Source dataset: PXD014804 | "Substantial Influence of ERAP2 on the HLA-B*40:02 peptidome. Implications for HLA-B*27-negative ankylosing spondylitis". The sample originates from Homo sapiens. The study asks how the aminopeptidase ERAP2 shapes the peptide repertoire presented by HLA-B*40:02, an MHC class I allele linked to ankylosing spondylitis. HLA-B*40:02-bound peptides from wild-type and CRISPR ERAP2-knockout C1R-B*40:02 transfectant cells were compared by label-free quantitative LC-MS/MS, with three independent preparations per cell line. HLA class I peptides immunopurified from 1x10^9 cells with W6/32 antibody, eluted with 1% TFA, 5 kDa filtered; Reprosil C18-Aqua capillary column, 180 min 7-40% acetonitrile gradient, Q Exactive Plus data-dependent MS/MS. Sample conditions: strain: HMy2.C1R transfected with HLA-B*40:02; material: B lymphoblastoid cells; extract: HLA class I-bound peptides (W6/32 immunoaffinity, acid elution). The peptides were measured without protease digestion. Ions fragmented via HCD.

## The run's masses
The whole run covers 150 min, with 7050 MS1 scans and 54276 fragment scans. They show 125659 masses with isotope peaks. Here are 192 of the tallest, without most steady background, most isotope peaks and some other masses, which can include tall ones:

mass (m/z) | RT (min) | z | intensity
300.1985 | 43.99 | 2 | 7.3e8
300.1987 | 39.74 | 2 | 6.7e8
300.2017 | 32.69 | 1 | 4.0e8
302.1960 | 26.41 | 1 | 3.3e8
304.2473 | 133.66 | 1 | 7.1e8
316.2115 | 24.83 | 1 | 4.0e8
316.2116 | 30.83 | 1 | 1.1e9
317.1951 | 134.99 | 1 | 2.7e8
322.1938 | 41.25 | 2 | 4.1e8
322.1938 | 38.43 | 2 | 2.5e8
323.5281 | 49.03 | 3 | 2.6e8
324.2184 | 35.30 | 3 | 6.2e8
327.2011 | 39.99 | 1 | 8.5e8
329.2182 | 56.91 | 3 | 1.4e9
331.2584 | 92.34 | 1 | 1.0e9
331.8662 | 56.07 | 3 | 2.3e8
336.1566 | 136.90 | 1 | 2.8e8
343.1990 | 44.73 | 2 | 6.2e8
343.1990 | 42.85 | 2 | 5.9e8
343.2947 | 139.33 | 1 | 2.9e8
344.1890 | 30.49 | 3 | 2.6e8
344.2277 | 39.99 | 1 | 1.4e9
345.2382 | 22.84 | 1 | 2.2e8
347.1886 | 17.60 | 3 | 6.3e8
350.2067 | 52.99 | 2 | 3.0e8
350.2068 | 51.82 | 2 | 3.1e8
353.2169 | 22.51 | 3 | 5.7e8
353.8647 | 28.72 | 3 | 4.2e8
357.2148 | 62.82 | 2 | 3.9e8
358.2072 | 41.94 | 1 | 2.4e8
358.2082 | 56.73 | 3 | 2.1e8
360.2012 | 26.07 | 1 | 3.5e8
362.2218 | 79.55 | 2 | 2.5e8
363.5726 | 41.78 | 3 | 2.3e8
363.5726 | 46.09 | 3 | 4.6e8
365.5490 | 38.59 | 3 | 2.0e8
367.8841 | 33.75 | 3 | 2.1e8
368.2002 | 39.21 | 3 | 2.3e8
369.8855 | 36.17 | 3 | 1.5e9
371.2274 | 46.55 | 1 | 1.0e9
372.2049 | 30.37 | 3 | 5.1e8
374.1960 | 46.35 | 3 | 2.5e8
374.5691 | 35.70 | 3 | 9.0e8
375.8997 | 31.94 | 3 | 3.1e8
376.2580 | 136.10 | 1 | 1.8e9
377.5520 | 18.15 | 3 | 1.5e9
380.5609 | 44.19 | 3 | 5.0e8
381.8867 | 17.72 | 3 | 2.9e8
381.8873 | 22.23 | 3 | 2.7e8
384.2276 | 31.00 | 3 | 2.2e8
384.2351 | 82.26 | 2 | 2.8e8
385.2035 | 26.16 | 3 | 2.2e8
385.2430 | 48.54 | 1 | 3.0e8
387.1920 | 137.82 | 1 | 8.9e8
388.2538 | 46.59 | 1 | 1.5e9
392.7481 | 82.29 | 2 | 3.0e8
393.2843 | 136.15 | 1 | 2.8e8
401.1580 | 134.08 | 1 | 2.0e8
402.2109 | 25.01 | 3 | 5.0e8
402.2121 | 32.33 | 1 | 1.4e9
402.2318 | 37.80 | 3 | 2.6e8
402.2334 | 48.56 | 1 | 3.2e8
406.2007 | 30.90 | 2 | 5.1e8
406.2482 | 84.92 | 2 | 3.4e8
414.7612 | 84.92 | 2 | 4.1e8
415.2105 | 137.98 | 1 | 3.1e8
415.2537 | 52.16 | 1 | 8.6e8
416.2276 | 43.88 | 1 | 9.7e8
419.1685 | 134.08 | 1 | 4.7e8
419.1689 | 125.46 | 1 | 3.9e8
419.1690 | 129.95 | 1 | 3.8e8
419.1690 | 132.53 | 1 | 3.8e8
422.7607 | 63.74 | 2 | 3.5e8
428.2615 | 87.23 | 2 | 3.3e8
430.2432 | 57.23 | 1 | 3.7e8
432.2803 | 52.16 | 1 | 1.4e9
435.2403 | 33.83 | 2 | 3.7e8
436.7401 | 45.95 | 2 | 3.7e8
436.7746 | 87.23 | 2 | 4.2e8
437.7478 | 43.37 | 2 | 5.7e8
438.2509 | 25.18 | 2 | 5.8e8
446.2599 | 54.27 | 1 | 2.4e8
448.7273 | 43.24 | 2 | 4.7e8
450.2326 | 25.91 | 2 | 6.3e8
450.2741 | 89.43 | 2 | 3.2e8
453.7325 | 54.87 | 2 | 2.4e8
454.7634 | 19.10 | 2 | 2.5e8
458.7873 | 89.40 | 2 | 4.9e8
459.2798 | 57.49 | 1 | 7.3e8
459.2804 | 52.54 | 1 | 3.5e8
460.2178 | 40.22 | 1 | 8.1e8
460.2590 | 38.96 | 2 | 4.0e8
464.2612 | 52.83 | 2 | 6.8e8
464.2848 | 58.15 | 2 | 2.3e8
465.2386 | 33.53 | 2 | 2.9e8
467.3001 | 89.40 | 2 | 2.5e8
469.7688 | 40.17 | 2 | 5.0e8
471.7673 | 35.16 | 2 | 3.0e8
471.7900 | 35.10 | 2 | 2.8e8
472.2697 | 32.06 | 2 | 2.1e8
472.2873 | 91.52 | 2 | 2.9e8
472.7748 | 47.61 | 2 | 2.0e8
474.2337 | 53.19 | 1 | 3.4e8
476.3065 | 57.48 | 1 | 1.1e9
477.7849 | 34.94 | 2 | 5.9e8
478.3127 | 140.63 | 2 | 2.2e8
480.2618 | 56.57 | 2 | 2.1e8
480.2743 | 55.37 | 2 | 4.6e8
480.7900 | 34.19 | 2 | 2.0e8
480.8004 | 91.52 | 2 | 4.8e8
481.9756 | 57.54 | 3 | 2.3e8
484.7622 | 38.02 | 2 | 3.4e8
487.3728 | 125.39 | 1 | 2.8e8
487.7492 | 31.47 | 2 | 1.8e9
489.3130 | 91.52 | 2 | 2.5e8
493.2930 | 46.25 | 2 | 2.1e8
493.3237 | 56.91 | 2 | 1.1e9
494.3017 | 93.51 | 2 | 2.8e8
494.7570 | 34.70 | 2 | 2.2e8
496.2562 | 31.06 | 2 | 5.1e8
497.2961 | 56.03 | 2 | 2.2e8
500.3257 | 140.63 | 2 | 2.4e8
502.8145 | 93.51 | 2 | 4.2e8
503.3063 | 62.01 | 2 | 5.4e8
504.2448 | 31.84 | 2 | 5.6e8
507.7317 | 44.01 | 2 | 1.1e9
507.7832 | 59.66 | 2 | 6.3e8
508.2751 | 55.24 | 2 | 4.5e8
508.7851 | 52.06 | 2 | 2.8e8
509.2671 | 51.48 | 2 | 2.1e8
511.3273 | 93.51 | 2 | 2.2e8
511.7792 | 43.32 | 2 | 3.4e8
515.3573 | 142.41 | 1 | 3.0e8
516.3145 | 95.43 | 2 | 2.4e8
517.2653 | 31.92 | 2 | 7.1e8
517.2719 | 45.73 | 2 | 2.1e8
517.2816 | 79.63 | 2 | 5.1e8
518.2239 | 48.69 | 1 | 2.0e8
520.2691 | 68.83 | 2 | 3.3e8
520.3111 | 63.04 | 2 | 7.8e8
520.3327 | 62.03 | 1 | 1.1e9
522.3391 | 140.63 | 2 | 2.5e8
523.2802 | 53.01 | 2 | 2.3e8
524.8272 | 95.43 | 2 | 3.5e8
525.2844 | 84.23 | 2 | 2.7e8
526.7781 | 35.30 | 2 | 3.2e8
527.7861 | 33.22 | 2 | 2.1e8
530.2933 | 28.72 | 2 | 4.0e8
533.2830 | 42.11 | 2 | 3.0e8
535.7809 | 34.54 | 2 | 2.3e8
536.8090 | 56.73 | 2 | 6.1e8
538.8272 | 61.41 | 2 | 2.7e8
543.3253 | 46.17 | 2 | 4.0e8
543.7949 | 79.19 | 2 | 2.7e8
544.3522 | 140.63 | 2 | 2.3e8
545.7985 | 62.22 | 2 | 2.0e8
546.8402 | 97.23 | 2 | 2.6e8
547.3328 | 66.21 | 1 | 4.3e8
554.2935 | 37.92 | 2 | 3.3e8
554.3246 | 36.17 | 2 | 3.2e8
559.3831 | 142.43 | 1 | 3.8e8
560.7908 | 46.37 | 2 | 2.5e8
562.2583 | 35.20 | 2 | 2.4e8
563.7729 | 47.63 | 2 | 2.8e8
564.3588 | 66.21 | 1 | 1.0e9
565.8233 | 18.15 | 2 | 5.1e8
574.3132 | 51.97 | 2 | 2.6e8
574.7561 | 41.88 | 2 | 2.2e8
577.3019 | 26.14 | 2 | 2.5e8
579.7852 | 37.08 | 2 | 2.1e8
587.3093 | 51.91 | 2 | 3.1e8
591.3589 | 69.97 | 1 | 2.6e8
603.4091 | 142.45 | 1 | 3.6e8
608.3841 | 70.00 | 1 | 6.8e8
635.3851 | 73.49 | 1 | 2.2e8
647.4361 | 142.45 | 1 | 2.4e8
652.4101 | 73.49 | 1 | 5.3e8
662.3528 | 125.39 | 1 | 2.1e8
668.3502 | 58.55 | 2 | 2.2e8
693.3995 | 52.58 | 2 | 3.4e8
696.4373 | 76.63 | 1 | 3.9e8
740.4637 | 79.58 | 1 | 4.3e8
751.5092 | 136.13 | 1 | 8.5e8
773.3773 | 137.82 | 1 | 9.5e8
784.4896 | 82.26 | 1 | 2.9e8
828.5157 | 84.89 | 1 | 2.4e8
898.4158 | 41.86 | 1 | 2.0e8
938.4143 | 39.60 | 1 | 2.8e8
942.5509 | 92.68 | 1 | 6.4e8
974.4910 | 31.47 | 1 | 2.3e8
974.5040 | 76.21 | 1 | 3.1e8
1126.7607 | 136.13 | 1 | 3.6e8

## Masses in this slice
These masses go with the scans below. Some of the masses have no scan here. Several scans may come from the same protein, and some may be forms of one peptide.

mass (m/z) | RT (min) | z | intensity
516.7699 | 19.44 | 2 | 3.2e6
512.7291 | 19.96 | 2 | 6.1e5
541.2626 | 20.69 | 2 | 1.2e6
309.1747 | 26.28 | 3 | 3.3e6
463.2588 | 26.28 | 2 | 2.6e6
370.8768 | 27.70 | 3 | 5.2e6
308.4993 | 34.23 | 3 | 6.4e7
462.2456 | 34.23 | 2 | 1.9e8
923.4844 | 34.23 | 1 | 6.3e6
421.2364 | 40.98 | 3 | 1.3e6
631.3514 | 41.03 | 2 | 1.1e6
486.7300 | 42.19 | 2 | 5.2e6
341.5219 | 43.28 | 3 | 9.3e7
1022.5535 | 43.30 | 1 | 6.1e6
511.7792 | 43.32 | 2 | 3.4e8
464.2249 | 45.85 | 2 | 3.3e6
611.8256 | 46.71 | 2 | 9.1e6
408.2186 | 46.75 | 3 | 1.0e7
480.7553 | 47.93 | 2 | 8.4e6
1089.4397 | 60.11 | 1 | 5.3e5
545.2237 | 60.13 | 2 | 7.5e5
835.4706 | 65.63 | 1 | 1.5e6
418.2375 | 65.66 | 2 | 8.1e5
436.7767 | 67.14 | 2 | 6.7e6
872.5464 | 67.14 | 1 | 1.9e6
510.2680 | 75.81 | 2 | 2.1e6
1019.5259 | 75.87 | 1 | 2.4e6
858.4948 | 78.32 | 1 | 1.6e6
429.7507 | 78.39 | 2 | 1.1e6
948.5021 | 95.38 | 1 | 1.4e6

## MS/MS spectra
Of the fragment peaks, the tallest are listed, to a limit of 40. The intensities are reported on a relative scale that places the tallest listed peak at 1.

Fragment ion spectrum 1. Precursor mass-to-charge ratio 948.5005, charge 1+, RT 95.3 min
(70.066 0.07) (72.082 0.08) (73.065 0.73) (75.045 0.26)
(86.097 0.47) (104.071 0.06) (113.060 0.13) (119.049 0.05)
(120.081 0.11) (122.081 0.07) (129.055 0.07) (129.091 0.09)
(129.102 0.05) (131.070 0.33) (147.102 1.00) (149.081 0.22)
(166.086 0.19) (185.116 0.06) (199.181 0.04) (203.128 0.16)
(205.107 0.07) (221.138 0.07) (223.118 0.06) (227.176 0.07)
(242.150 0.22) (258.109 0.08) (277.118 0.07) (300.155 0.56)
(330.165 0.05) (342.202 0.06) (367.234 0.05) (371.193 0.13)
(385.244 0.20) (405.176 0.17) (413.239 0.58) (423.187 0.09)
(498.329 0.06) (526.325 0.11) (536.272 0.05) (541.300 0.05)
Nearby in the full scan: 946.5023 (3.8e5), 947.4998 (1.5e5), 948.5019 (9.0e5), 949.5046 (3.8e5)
Labelled peaks: 166.09 = y1 +F, 423.19 = y3 +QE, 536.27 = y4 +I, 300.16 = b3 +ADL, 413.24 = b4 +I, 526.33 = b5 +I, 277.12 = y2-H2O, 405.18 = y3-H2O, 385.24 = a4, 498.33 = a5, 342.20 = internal DLI, 371.19 = internal IQE, 86.10 = L/I immonium, 120.08 = F immonium
Best hit: ADLIIQEF (medium, 65%); or LVEALQEF (very low, 15%); or GIELLQEF (very low, 5%)
From: Dystonin (DST, Q03001), if the peptide is right

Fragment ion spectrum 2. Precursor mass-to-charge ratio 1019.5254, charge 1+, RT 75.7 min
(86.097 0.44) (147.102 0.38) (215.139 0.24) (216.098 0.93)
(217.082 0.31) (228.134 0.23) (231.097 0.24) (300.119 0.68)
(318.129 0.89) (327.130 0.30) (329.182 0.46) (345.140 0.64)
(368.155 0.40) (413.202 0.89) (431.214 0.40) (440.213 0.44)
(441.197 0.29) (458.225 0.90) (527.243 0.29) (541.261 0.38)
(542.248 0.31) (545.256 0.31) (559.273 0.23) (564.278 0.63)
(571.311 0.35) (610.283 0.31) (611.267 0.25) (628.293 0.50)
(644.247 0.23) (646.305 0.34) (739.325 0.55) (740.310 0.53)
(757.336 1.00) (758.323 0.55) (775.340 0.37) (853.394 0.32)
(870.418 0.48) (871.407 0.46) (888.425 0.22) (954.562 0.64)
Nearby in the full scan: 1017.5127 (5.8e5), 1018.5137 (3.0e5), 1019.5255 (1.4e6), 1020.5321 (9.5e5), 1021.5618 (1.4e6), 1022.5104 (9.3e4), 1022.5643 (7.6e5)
Labelled peaks: 217.08 = b2 +SE, 318.13 = b3 +T, 431.21 = b4 +I, 545.26 = b5 +N, 646.31 = b6 +T, 775.34 = b7 +E, 888.43 = b8 +L, 571.31 = y5-H2O, 413.20 = b4-H2O, 527.24 = b5-H2O, 628.29 = b6-H2O, 757.34 = b7-H2O, 758.32 = b7-NH3, 870.42 = b8-H2O, 871.41 = b8-NH3, 215.14 = internal TI, 216.10 = internal NT, 228.13 = internal IN, 231.10 = internal ET, 327.13 = internal NTE-H2O, 329.18 = internal TIN, 345.14 = internal NTE, 458.23 = internal ETIN, 86.10 = L/I immonium
Best hit: SETINTELL (high, 99%)
From: DNA-dependent protein kinase catalytic subunit (PRKDC, P78527)

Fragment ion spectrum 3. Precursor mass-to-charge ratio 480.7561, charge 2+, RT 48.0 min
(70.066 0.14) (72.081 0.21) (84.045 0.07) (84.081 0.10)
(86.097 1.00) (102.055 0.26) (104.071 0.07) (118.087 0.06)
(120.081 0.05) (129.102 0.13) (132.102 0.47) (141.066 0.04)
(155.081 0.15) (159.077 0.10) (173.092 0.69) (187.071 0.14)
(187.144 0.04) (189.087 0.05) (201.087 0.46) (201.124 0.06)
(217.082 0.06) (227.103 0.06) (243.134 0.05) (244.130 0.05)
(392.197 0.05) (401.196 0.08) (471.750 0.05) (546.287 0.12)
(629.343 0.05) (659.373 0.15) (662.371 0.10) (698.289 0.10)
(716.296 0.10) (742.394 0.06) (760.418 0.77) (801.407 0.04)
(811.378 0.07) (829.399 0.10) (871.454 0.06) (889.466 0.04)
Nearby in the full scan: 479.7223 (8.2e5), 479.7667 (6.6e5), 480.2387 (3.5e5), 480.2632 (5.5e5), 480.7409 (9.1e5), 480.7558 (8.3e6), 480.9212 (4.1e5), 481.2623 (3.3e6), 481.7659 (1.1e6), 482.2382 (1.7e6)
Labelled peaks: 132.10 = y1 +I, 546.29 = y4 +REE, 659.37 = y5 +I, 760.42 = y6 +T, 889.47 = y7 +E, 201.09 = b2 +AE, 829.40 = b7, 243.13 = y2-H2O, 871.45 = y7-H2O, 173.09 = a2, 801.41 = a7, 471.75 = prec-H2O 2+, 84.05 = E-H2O immonium, 86.10 = L/I immonium, 102.06 = E immonium
Best hit: AETIREEI (low, 50%); or AETIREEL (low, 50%)
From: Dystonin (DST, Q03001) (or a close relative)

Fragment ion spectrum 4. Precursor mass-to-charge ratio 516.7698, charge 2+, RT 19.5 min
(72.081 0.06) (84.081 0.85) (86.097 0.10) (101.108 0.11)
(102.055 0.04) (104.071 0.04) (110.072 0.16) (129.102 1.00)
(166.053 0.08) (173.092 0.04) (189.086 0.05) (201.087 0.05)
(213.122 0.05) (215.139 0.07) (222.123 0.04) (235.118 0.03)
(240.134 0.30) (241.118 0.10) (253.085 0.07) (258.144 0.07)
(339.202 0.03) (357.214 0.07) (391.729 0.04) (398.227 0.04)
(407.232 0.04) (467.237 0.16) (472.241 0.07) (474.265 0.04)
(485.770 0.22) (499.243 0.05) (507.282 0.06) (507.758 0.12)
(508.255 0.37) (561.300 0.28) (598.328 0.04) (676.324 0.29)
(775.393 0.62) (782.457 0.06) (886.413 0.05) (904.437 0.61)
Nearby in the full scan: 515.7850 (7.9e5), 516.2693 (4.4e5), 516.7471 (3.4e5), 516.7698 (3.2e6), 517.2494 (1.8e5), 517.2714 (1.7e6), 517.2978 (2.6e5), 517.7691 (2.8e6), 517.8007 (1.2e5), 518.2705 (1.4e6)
Labelled peaks: 474.27 = y4, 561.30 = y5 +S, 676.32 = y6 +D, 775.39 = y7 +V, 904.44 = y8 +E, 258.14 = b2 +KE, 357.21 = b3 +V, 472.24 = b4 +D, 240.13 = b2-H2O, 241.12 = b2-NH3, 339.20 = b3-H2O, 101.11 = a1, 508.26 = prec-NH3 2+, 72.08 = V immonium, 84.08 = K-NH3 immonium, 102.06 = E immonium
Best hit: KEVDSAREV (high, 99%)
From: Fanconi anemia group J protein (BRIP1, Q9BX63)

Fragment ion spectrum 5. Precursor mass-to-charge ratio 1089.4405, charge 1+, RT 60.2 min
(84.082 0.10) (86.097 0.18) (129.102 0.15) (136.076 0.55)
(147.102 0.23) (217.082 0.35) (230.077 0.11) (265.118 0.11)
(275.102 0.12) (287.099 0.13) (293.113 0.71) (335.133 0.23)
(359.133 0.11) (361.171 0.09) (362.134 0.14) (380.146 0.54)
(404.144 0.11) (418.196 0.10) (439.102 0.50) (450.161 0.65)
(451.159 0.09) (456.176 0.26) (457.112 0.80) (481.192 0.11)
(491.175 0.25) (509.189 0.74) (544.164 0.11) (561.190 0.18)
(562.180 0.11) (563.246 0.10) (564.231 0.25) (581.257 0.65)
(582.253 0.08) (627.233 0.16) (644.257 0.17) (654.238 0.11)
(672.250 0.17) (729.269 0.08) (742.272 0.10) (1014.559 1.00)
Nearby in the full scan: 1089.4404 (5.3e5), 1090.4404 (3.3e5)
Labelled peaks: 361.17 = y3 +NDL, 418.20 = y4 +G, 581.26 = y5 +Y, 217.08 = b2 +SE, 380.15 = b3 +Y, 509.19 = b4 +E, 672.25 = b5 +Y, 729.27 = b6 +G, 563.25 = y5-H2O, 564.23 = y5-NH3, 491.18 = b4-H2O, 654.24 = b5-H2O, 481.19 = a4, 644.26 = a5, 287.10 = internal GND, 335.13 = internal YGN, 450.16 = internal YGND, 456.18 = internal YEY, 86.10 = L/I immonium, 136.08 = Y immonium
Best hit: SEYEYGNDL (high, 99%)
From: Zinc finger protein 215 (ZNF215, Q9UL58)

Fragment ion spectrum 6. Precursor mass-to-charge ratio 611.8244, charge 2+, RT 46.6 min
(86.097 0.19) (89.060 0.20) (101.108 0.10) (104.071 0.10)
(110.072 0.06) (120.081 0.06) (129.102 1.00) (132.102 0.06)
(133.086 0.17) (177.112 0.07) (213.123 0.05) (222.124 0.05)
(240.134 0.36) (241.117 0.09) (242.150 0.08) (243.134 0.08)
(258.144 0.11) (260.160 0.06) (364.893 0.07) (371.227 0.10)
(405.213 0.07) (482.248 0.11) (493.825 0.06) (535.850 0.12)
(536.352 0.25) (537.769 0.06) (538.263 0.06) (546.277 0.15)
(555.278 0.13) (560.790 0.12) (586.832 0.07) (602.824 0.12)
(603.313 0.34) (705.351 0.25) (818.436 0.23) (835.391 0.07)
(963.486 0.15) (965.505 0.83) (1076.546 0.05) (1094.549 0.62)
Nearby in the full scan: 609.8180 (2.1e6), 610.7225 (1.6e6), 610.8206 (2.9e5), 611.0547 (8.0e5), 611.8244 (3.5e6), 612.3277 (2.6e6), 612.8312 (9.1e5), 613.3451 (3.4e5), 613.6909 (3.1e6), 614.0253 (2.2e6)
Labelled peaks: 132.10 = y1 +L, 260.16 = y2 +Q, 705.35 = y6, 818.44 = y7 +L, 965.51 = y8 +F, 1094.55 = y9 +E, 258.14 = b2 +KE, 405.21 = b3 +F, 963.49 = b8, 482.25 = b8 2+, 546.28 = b9 2+ +Q, 242.15 = y2-H2O, 243.13 = y2-NH3, 1076.55 = y9-H2O, 240.13 = b2-H2O, 241.12 = b2-NH3, 537.77 = b9-NH3 2+, 101.11 = a1, 602.82 = prec-H2O 2+, 603.31 = prec-NH3 2+, 86.10 = L/I immonium, 120.08 = F immonium
Best hit: KEFLSRSDQL (high, 99%)
From: Protein transport protein Sec31A (SEC31A, O94979)

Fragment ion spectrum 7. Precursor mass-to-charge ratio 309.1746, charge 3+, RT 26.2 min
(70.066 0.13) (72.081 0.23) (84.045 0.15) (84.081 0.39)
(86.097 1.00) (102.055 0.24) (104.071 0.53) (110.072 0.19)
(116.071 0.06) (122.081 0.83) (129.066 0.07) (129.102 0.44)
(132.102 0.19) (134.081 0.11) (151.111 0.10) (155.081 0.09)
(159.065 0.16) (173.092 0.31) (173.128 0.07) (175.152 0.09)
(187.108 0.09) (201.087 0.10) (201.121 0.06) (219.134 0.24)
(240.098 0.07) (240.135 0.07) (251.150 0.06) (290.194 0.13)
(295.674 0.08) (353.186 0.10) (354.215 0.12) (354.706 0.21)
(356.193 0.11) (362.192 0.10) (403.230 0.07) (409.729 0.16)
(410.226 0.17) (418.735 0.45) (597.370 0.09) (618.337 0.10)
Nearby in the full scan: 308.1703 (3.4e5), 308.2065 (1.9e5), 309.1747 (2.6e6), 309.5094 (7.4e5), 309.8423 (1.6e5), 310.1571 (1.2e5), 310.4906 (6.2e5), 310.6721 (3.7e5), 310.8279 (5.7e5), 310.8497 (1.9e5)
Labelled peaks: 132.10 = y1 +L, 219.13 = y2 +S, 356.19 = y3 +H, 597.37 = y5 +KI, 201.09 = b2 +AE, 201.12 = y2-H2O, 354.22 = y6-H2O 2+, 354.71 = y6-NH3 2+, 418.74 = y7-H2O 2+, 173.09 = a2, 84.05 = E-H2O immonium, 84.08 = K-NH3 immonium, 86.10 = L/I immonium, 102.06 = E immonium, 110.07 = H immonium
Best hit: AEQKIHSL (high, 99%)
From: Regulator of G-protein signaling 12 (RGS12, O14924)

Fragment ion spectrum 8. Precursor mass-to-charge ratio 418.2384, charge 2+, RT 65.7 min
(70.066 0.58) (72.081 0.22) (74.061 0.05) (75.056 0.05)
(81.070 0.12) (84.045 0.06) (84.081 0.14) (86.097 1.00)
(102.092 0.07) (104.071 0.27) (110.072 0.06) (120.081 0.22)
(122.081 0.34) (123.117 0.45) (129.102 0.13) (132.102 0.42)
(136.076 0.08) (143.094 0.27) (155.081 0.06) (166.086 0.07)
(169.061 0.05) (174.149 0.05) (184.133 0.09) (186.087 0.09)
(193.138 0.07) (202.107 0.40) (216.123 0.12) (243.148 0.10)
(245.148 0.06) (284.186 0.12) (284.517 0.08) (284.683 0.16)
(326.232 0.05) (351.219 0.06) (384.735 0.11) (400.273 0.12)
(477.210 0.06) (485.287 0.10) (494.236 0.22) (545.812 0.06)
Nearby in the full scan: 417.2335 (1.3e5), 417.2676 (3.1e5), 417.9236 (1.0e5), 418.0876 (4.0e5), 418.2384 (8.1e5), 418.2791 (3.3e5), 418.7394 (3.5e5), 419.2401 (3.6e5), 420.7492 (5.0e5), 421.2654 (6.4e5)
Labelled peaks: 132.10 = y1 +L, 186.09 = b2 +GQ, 494.24 = b6, 169.06 = b2-NH3, 477.21 = b6-NH3, 70.07 = P immonium, 84.05 = Q-NH3 immonium, 86.10 = L/I immonium
Best hit: GQGPPGPIL (fairly high, 90%)
From: Interleukin-27 receptor subunit alpha (IL27RA, Q6UWB1)

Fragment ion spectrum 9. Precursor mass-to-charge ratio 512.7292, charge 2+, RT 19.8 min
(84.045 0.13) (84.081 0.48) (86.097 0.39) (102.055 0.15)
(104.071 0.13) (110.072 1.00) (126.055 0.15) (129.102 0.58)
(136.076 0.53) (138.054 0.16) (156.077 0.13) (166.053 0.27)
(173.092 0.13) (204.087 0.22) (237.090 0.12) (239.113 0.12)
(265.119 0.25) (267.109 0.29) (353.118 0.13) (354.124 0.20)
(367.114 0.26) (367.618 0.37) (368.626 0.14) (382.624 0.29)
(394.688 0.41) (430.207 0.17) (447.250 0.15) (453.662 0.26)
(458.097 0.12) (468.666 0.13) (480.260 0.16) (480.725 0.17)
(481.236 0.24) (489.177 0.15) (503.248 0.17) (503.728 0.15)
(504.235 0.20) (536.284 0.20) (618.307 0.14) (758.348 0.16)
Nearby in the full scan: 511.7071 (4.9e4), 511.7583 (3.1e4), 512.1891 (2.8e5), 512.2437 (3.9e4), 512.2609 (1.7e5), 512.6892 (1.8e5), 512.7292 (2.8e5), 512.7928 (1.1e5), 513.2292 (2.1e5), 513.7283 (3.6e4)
Labelled peaks: 166.05 = y1 +M(ox), 237.09 = y2 +A, 489.18 = y4 +HD, 758.35 = y7 +GIV, 267.11 = b2 +HE, 536.28 = b5 +GIV, 394.69 = b7 2+ +HD, 430.21 = b8 2+ +A, 173.09 = y2-CH4SO, 239.11 = a2, 503.73 = prec-H2O 2+, 84.05 = E-H2O immonium, 86.10 = L/I immonium, 102.06 = E immonium, 110.07 = H immonium
Best hit: HEGIVHDAM(ox) (high, 99%)
From: E3 ubiquitin-protein ligase MYCBP2 (MYCBP2, O75592)

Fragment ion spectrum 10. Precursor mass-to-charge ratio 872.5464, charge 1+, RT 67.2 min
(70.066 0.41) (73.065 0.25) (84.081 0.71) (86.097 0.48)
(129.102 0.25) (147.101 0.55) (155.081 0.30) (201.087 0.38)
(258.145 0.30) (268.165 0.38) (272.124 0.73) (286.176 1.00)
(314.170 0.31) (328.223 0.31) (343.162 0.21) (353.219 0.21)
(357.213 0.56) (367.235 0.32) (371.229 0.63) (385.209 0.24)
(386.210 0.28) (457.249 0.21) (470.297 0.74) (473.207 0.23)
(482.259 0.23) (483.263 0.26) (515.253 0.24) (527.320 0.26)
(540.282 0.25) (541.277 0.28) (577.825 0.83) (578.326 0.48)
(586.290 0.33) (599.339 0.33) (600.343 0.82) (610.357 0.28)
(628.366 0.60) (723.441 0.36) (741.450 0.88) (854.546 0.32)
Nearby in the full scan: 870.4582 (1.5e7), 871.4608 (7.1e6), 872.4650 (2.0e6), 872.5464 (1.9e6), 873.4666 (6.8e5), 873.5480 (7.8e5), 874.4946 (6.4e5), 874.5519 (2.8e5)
Labelled peaks: 258.15 = b2 +KE, 371.23 = b3 +I, 470.30 = b4 +V, 527.32 = b5 +G, 628.37 = b6 +T, 741.45 = b7 +L, 328.22 = y3-H2O, 610.36 = b6-H2O, 723.44 = b7-H2O, 84.08 = K-NH3 immonium, 86.10 = L/I immonium
Best hit: KEIVGTLL (high, 98%)
From: U6 snRNA-associated Sm-like protein LSm5 (LSM5, Q9Y4Y9)

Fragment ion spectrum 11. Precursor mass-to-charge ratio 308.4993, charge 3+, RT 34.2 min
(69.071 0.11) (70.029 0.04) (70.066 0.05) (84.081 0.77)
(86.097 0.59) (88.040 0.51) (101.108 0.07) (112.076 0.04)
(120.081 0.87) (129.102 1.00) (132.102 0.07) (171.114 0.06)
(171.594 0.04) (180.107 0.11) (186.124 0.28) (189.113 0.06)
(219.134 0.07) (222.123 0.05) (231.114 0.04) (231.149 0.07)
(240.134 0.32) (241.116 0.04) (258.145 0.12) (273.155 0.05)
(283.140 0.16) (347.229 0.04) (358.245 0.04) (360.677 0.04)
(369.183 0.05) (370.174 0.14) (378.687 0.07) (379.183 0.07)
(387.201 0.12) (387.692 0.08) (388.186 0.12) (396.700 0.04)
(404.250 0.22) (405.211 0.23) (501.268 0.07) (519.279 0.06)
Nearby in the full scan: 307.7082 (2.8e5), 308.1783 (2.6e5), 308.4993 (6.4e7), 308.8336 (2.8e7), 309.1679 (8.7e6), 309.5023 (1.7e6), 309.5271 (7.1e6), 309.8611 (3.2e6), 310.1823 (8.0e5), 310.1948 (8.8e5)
Labelled peaks: 132.10 = y1 +L, 219.13 = y2 +S, 347.23 = y3 +K, 404.25 = y4 +G, 519.28 = y5 +D, 258.15 = b2 +KE, 405.21 = b3 +F, 396.70 = b7 2+, 501.27 = y5-H2O, 240.13 = b2-H2O, 241.12 = b2-NH3, 387.20 = b3-H2O, 388.19 = b3-NH3, 387.69 = b7-H2O 2+, 101.11 = a1, 186.12 = internal GK, 273.16 = internal GKS, 84.08 = K-NH3 immonium, 86.10 = L/I immonium, 88.04 = D immonium, 120.08 = F immonium
Best hit: KEFDGKSL (high, 99%)
From: Heat shock protein HSP 90-beta (HSP90AB1, P08238) (or a close relative)

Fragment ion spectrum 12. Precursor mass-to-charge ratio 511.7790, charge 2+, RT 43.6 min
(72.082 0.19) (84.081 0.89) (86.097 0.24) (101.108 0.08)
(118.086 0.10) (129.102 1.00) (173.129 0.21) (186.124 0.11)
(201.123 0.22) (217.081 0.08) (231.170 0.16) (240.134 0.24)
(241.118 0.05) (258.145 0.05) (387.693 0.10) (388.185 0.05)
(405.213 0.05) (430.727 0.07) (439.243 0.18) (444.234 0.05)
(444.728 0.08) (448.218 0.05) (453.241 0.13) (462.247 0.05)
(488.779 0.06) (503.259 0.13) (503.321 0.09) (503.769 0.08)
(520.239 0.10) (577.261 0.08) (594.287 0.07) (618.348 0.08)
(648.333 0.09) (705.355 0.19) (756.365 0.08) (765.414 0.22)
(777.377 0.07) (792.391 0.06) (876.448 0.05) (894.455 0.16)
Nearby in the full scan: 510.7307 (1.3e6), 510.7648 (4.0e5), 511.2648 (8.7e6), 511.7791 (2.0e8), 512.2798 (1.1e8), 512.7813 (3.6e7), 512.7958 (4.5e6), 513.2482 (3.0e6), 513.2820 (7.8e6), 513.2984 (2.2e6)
Against scan 11, the neutral mass is about 99.07 Da heavier. The peaks in common include that scan's b2 and b3. Shifted by that mass: that scan's y1 to 231.17 (y2 here), y4 to 503.32 (y5 here), y5 to 618.35 (y6 here).
Labelled peaks: 118.09 = y1 +V, 231.17 = y2 +L, 503.32 = y5 +GKS, 618.35 = y6 +D, 765.41 = y7 +F, 894.46 = y8 +E, 258.15 = b2 +KE, 405.21 = b3 +F, 520.24 = b4 +D, 577.26 = b5 +G, 705.36 = b6 +K, 792.39 = b7 +S, 453.24 = b8 2+ +L, 876.45 = y8-H2O, 240.13 = b2-H2O, 241.12 = b2-NH3, 388.19 = b3-NH3, 387.69 = b7-H2O 2+, 444.23 = b8-H2O 2+, 444.73 = b8-NH3 2+, 101.11 = a1, 173.13 = internal SL-CO, 186.12 = internal GK, 201.12 = internal SL, 448.22 = internal FDGK, 72.08 = V immonium, 84.08 = K-NH3 immonium, 86.10 = L/I immonium
Best hit: KEFDGKSLV (high, 99%)
From: Heat shock protein HSP 90-beta (HSP90AB1, P08238) (or a close relative)

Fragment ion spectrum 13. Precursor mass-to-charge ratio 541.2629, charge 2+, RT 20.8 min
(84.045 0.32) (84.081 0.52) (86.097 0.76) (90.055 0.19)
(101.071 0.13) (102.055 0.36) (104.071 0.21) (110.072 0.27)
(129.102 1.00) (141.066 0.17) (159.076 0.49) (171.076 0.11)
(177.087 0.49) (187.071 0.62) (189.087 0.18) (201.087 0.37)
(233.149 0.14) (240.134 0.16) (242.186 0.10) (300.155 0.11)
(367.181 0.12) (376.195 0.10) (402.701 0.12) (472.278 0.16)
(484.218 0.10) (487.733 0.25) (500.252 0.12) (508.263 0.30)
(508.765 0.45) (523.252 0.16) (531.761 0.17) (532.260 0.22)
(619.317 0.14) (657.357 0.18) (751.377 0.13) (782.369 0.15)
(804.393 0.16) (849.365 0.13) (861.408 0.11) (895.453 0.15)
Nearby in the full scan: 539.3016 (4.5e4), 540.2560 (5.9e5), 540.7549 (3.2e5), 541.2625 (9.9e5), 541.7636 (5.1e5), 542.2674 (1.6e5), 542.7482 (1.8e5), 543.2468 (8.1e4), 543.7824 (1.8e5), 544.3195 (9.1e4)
Labelled peaks: 90.06 = y1 +A, 177.09 = y2 +S, 782.37 = y7, 895.45 = y8 +L, 187.07 = b2 +GE, 300.16 = b3 +L, 657.36 = b6 +KTQ, 804.39 = b7 +M(ox), 402.70 = b7 2+, 487.73 = b9-H2O 2+, 159.08 = a2, 532.26 = prec-H2O 2+, 472.28 = internal ELKT, 84.05 = E-H2O immonium, 84.08 = K-NH3 immonium, 86.10 = L/I immonium, 101.07 = Q immonium, 102.06 = E immonium
Best hit: GELKTQM(ox)TSA (high, 99%)
From: DNA-dependent protein kinase catalytic subunit (PRKDC, P78527)

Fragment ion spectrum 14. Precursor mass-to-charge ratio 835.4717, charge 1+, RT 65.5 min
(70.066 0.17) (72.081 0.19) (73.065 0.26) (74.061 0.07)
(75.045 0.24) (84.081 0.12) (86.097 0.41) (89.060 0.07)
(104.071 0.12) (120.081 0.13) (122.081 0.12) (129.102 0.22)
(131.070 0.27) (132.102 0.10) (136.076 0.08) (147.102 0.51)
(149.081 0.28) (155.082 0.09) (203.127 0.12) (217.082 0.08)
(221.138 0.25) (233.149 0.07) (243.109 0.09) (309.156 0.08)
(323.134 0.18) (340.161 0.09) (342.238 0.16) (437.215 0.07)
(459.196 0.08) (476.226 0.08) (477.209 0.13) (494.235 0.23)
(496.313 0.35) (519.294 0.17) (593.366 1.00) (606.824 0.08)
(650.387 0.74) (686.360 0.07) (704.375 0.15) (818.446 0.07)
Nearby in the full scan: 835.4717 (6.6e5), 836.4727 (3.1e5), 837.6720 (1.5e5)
Labelled peaks: 132.10 = y1 +L, 342.24 = y3 +PI, 496.31 = y5 +PG, 593.37 = y6 +P, 650.39 = y7 +G, 243.11 = b3 +GQG, 340.16 = b4 +P, 437.22 = b5 +P, 494.24 = b6 +G, 704.38 = b8 +PI, 323.13 = b4-NH3, 476.23 = b6-H2O, 477.21 = b6-NH3, 686.36 = b8-H2O, 818.45 = prec-NH3, 155.08 = internal GP, 309.16 = internal GPPG, 70.07 = P immonium, 86.10 = L/I immonium
Best hit: GQGPPGPIL (high, 99%)
From: Interleukin-27 receptor subunit alpha (IL27RA, Q6UWB1)

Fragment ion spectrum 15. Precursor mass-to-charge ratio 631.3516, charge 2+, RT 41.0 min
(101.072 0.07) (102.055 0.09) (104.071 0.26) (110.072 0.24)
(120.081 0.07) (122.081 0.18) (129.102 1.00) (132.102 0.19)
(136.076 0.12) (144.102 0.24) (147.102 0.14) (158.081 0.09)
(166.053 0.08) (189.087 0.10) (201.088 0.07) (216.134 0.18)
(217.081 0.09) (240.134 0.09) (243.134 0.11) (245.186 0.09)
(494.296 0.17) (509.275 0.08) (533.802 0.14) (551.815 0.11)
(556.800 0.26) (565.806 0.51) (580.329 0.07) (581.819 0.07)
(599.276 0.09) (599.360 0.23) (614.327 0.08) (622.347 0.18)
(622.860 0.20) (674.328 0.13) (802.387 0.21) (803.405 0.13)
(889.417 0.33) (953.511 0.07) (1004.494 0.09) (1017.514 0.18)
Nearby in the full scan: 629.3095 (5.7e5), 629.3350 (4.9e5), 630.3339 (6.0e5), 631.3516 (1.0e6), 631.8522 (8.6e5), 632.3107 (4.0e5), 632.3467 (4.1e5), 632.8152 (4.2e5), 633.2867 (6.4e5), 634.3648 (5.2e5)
Labelled peaks: 132.10 = y1 +L, 245.19 = y2 +I, 674.33 = b5, 802.39 = b6 +Q, 889.42 = b7 +S, 1017.51 = b8 +K, 565.81 = b9 2+ +I, 953.51 = b8-CH4SO, 556.80 = b9-H2O 2+, 622.35 = prec-H2O 2+, 101.07 = Q immonium, 102.06 = E immonium
Best hit: REM(ox)LQQSKIL (high, 99%)
From: Heat shock protein HSP 90-beta (HSP90AB1, P08238) (or a close relative)

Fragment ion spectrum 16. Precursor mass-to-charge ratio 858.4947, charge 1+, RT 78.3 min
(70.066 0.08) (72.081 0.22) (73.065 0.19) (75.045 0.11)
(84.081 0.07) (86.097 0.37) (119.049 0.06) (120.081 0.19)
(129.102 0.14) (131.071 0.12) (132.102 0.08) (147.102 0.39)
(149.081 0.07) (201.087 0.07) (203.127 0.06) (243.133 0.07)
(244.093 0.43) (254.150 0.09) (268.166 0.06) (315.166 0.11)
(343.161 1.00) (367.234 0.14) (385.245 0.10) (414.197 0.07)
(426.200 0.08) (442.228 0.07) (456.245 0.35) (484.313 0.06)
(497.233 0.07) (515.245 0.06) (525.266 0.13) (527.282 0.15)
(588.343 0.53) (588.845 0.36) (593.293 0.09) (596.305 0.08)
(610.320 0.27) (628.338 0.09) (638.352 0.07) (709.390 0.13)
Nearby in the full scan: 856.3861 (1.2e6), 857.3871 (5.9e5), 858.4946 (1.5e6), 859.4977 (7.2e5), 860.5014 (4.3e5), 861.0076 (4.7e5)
Labelled peaks: 132.10 = y1 +L, 244.09 = b2 +NE, 343.16 = b3 +V, 456.25 = b4 +I, 527.28 = b5 +A, 385.25 = y4-H2O, 610.32 = b6-H2O, 709.39 = b7-H2O, 315.17 = a3, 72.08 = V immonium, 86.10 = L/I immonium
Best hit: NEVIATVL (high, 99%)
From: Kelch-like protein 6 (KLHL6, Q8WZ60)

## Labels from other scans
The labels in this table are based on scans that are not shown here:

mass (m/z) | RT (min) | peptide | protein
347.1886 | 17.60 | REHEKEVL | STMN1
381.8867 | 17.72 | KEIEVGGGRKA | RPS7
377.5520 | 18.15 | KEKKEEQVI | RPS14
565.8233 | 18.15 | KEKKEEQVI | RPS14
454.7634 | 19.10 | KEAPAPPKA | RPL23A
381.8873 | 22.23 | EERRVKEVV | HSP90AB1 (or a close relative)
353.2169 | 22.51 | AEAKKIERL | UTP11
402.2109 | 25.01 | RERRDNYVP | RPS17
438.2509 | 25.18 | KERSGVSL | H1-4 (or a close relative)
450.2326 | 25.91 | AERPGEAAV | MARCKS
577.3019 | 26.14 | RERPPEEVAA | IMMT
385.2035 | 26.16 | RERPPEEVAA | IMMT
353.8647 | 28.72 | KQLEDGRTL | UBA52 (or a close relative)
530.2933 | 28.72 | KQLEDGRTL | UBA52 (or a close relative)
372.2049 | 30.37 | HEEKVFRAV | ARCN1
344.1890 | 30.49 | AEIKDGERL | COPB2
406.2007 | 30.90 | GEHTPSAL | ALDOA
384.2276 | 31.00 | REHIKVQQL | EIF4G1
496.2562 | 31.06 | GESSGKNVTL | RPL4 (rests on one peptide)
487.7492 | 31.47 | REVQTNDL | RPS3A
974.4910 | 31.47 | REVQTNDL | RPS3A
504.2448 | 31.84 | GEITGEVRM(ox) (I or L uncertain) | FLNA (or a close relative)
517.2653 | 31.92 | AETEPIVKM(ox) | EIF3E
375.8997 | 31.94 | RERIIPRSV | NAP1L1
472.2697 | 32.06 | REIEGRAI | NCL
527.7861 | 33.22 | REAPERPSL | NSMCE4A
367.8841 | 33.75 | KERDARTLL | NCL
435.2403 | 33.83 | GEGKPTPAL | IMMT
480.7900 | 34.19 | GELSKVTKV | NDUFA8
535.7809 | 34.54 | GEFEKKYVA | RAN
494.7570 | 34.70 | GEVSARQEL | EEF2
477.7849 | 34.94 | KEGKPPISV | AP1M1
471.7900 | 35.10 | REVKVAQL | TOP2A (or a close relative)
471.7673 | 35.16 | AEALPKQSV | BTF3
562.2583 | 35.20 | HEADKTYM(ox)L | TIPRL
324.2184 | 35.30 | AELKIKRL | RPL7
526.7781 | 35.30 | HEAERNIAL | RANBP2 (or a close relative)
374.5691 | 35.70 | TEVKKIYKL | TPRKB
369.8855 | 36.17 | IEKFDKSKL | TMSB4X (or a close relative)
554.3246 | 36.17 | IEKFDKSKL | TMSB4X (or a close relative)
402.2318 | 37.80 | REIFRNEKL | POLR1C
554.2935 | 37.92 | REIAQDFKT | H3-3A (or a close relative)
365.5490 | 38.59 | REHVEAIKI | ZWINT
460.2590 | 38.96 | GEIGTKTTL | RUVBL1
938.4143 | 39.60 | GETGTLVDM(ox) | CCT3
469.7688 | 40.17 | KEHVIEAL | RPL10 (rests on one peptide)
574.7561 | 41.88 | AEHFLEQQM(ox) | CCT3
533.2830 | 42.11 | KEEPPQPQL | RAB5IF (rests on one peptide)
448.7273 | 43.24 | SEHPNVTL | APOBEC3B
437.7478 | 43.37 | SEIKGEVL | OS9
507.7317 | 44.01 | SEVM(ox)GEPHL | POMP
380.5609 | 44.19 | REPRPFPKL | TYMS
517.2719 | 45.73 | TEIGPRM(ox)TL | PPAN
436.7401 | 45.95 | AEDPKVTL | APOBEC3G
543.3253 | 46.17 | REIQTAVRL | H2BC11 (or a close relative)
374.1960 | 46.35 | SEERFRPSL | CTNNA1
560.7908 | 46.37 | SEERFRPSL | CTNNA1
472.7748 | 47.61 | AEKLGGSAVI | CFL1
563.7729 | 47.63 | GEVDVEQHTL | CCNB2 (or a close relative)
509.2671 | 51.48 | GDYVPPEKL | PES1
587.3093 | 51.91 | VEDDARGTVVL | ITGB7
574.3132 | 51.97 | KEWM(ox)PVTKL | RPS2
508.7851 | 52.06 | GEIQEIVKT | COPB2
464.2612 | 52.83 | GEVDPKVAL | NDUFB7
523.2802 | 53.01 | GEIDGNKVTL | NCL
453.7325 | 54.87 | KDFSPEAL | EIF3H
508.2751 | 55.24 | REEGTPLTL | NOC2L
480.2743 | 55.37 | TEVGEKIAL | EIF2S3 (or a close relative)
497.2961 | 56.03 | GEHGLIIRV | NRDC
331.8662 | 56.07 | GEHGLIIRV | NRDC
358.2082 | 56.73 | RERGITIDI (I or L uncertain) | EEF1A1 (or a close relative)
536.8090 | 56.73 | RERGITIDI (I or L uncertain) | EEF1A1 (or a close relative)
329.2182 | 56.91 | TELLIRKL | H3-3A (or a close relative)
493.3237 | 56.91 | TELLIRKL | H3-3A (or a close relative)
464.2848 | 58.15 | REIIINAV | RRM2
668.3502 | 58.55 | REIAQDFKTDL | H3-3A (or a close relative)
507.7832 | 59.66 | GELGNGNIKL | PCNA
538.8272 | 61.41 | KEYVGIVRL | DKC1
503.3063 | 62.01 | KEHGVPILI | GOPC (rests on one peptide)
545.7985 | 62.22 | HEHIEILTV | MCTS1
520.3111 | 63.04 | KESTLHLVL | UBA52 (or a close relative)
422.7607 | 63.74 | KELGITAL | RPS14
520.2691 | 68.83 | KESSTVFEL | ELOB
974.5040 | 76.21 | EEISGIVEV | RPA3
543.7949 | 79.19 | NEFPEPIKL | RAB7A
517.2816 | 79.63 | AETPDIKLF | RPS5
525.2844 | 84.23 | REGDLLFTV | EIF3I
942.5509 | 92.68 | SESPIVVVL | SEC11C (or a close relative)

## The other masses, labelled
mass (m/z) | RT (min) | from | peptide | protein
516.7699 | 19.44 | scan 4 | KEVDSAREV | BRIP1
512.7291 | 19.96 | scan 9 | HEGIVHDAM(ox) | MYCBP2
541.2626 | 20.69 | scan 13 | GELKTQM(ox)TSA | PRKDC
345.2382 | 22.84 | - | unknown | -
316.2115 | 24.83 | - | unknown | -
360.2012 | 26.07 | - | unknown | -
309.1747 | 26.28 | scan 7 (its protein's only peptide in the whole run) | AEQKIHSL | RGS12 (rests on one peptide)
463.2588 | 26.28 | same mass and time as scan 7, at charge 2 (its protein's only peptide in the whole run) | AEQKIHSL | RGS12 (rests on one peptide)
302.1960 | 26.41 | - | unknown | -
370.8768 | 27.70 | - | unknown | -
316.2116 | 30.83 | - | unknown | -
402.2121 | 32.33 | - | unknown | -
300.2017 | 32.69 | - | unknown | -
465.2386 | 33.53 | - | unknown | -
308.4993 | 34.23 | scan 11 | KEFDGKSL | HSP90AB1 (or a close relative)
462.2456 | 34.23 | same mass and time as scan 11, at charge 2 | KEFDGKSL | HSP90AB1 (or a close relative)
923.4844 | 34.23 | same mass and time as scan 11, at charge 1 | KEFDGKSL | HSP90AB1 (or a close relative)
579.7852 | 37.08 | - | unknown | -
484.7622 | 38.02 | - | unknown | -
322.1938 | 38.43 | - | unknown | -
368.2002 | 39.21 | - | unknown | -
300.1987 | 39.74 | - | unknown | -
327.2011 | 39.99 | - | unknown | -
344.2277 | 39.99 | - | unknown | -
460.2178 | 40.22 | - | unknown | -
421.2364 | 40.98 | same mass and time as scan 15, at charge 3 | REM(ox)LQQSKIL | HSP90AB1 (or a close relative)
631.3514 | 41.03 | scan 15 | REM(ox)LQQSKIL | HSP90AB1 (or a close relative)
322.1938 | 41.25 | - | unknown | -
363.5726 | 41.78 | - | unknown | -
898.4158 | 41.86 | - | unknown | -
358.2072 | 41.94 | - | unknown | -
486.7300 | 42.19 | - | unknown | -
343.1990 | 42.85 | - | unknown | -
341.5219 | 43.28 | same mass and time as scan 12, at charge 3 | KEFDGKSLV | HSP90AB1 (or a close relative)
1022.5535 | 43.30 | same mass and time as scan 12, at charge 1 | KEFDGKSLV | HSP90AB1 (or a close relative)
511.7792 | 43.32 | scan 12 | KEFDGKSLV | HSP90AB1 (or a close relative)
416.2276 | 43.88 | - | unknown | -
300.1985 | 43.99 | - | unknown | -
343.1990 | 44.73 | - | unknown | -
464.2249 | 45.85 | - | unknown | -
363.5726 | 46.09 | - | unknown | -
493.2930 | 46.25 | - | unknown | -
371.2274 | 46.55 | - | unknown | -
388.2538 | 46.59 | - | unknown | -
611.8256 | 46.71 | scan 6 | KEFLSRSDQL | SEC31A
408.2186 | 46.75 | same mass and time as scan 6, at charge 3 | KEFLSRSDQL | SEC31A
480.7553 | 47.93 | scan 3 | AETIREEI (I or L uncertain) | DST (or a close relative)
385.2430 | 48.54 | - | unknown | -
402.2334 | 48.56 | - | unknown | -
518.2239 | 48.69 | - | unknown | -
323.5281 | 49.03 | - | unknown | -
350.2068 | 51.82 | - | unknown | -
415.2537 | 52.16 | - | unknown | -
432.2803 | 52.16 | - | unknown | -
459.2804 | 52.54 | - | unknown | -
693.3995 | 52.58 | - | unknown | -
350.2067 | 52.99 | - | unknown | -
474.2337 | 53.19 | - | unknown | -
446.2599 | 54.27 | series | probably a PEG-type polymer or detergent, one of a series with steps of C2H4O | -
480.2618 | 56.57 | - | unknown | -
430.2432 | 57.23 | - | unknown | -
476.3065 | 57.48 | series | probably a PEG-type polymer or detergent, one of a series with steps of C2H4O | -
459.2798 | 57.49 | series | probably a PEG-type polymer or detergent, one of a series with steps of C2H4O | -
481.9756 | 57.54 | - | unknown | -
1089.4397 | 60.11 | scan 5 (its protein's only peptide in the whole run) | SEYEYGNDL | ZNF215 (rests on one peptide)
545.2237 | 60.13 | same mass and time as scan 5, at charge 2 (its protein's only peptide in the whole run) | SEYEYGNDL | ZNF215 (rests on one peptide)
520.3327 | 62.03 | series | probably a PEG-type polymer or detergent, one of a series with steps of C2H4O | -
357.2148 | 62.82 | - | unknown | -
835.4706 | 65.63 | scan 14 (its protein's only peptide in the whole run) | GQGPPGPIL | IL27RA (rests on one peptide)
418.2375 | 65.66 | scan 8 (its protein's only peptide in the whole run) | GQGPPGPIL | IL27RA (rests on one peptide)
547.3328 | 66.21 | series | probably a PEG-type polymer or detergent, one of a series with steps of C2H4O | -
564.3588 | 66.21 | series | probably a PEG-type polymer or detergent, one of a series with steps of C2H4O | -
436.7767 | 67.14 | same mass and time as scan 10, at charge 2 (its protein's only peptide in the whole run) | KEIVGTLL | LSM5 (rests on one peptide)
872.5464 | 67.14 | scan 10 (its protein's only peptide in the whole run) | KEIVGTLL | LSM5 (rests on one peptide)
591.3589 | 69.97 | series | probably a PEG-type polymer or detergent, one of a series with steps of C2H4O | -
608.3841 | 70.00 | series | probably a PEG-type polymer or detergent, one of a series with steps of C2H4O | -
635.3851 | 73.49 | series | probably a PEG-type polymer or detergent, one of a series with steps of C2H4O | -
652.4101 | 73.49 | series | probably a PEG-type polymer or detergent, one of a series with steps of C2H4O | -
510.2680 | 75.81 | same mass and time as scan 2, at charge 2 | SETINTELL | PRKDC
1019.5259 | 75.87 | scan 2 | SETINTELL | PRKDC
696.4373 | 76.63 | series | probably a PEG-type polymer or detergent, one of a series with steps of C2H4O | -
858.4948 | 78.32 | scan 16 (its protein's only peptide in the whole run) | NEVIATVL | KLHL6 (rests on one peptide)
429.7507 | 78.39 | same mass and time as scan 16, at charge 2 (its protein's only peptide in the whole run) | NEVIATVL | KLHL6 (rests on one peptide)
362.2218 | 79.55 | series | probably a PEG-type polymer or detergent, one of a series with steps of C2H4O | -
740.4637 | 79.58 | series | probably a PEG-type polymer or detergent, one of a series with steps of C2H4O | -
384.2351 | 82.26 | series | probably a PEG-type polymer or detergent, one of a series with steps of C2H4O | -
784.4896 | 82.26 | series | probably a PEG-type polymer or detergent, one of a series with steps of C2H4O | -
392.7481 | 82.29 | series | probably a PEG-type polymer or detergent, one of a series with steps of C2H4O | -
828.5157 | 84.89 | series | probably a PEG-type polymer or detergent, one of a series with steps of C2H4O | -
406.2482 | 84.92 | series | probably a PEG-type polymer or detergent, one of a series with steps of C2H4O | -
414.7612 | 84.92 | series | probably a PEG-type polymer or detergent, one of a series with steps of C2H4O | -
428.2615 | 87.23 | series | probably a PEG-type polymer or detergent, one of a series with steps of C2H4O | -
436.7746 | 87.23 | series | probably a PEG-type polymer or detergent, one of a series with steps of C2H4O | -
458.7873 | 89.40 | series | probably a PEG-type polymer or detergent, one of a series with steps of C2H4O | -
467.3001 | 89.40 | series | probably a PEG-type polymer or detergent, one of a series with steps of C2H4O | -
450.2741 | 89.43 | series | probably a PEG-type polymer or detergent, one of a series with steps of C2H4O | -
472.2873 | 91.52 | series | probably a PEG-type polymer or detergent, one of a series with steps of C2H4O | -
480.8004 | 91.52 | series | probably a PEG-type polymer or detergent, one of a series with steps of C2H4O | -
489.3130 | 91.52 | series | probably a PEG-type polymer or detergent, one of a series with steps of C2H4O | -
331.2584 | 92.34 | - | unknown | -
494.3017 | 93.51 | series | probably a PEG-type polymer or detergent, one of a series with steps of C2H4O | -
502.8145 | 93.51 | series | probably a PEG-type polymer or detergent, one of a series with steps of C2H4O | -
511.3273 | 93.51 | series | probably a PEG-type polymer or detergent, one of a series with steps of C2H4O | -
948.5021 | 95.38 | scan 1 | ADLIIQEF (uncertain) | DST, if the peptide is right
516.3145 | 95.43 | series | probably a PEG-type polymer or detergent, one of a series with steps of C2H4O | -
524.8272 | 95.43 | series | probably a PEG-type polymer or detergent, one of a series with steps of C2H4O | -
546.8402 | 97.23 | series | probably a PEG-type polymer or detergent, one of a series with steps of C2H4O | -
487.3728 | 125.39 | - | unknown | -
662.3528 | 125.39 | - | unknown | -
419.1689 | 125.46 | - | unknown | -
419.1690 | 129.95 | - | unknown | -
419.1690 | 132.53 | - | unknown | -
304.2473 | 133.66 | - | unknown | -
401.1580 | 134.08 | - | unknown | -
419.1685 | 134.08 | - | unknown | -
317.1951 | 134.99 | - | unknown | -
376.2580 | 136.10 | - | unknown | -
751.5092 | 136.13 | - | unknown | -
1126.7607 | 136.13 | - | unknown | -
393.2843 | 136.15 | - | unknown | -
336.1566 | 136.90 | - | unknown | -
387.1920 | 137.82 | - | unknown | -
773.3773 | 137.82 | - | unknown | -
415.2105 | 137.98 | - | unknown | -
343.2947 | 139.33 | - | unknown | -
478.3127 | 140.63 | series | probably a PEG-type polymer or detergent, one of a series with steps of C2H4O | -
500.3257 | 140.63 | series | probably a PEG-type polymer or detergent, one of a series with steps of C2H4O | -
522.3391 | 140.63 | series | probably a PEG-type polymer or detergent, one of a series with steps of C2H4O | -
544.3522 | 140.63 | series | probably a PEG-type polymer or detergent, one of a series with steps of C2H4O | -
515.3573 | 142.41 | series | probably a PEG-type polymer or detergent, one of a series with steps of C2H4O | -
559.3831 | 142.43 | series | probably a PEG-type polymer or detergent, one of a series with steps of C2H4O | -
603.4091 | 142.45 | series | probably a PEG-type polymer or detergent, one of a series with steps of C2H4O | -
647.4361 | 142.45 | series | probably a PEG-type polymer or detergent, one of a series with steps of C2H4O | -

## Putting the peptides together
- Scans 2 and 13: 2 peptides of DNA-dependent protein kinase catalytic subunit (PRKDC, P78527). These scans cover residues 202-211 and 1564-1572 of its 4128 residues.
- Scans 11, 12 and 15: 3 peptides of Heat shock protein HSP 90-beta (HSP90AB1, P08238). These scans cover residues 392-401 and 526-534 of its 724 residues. Each could also come from a close relative.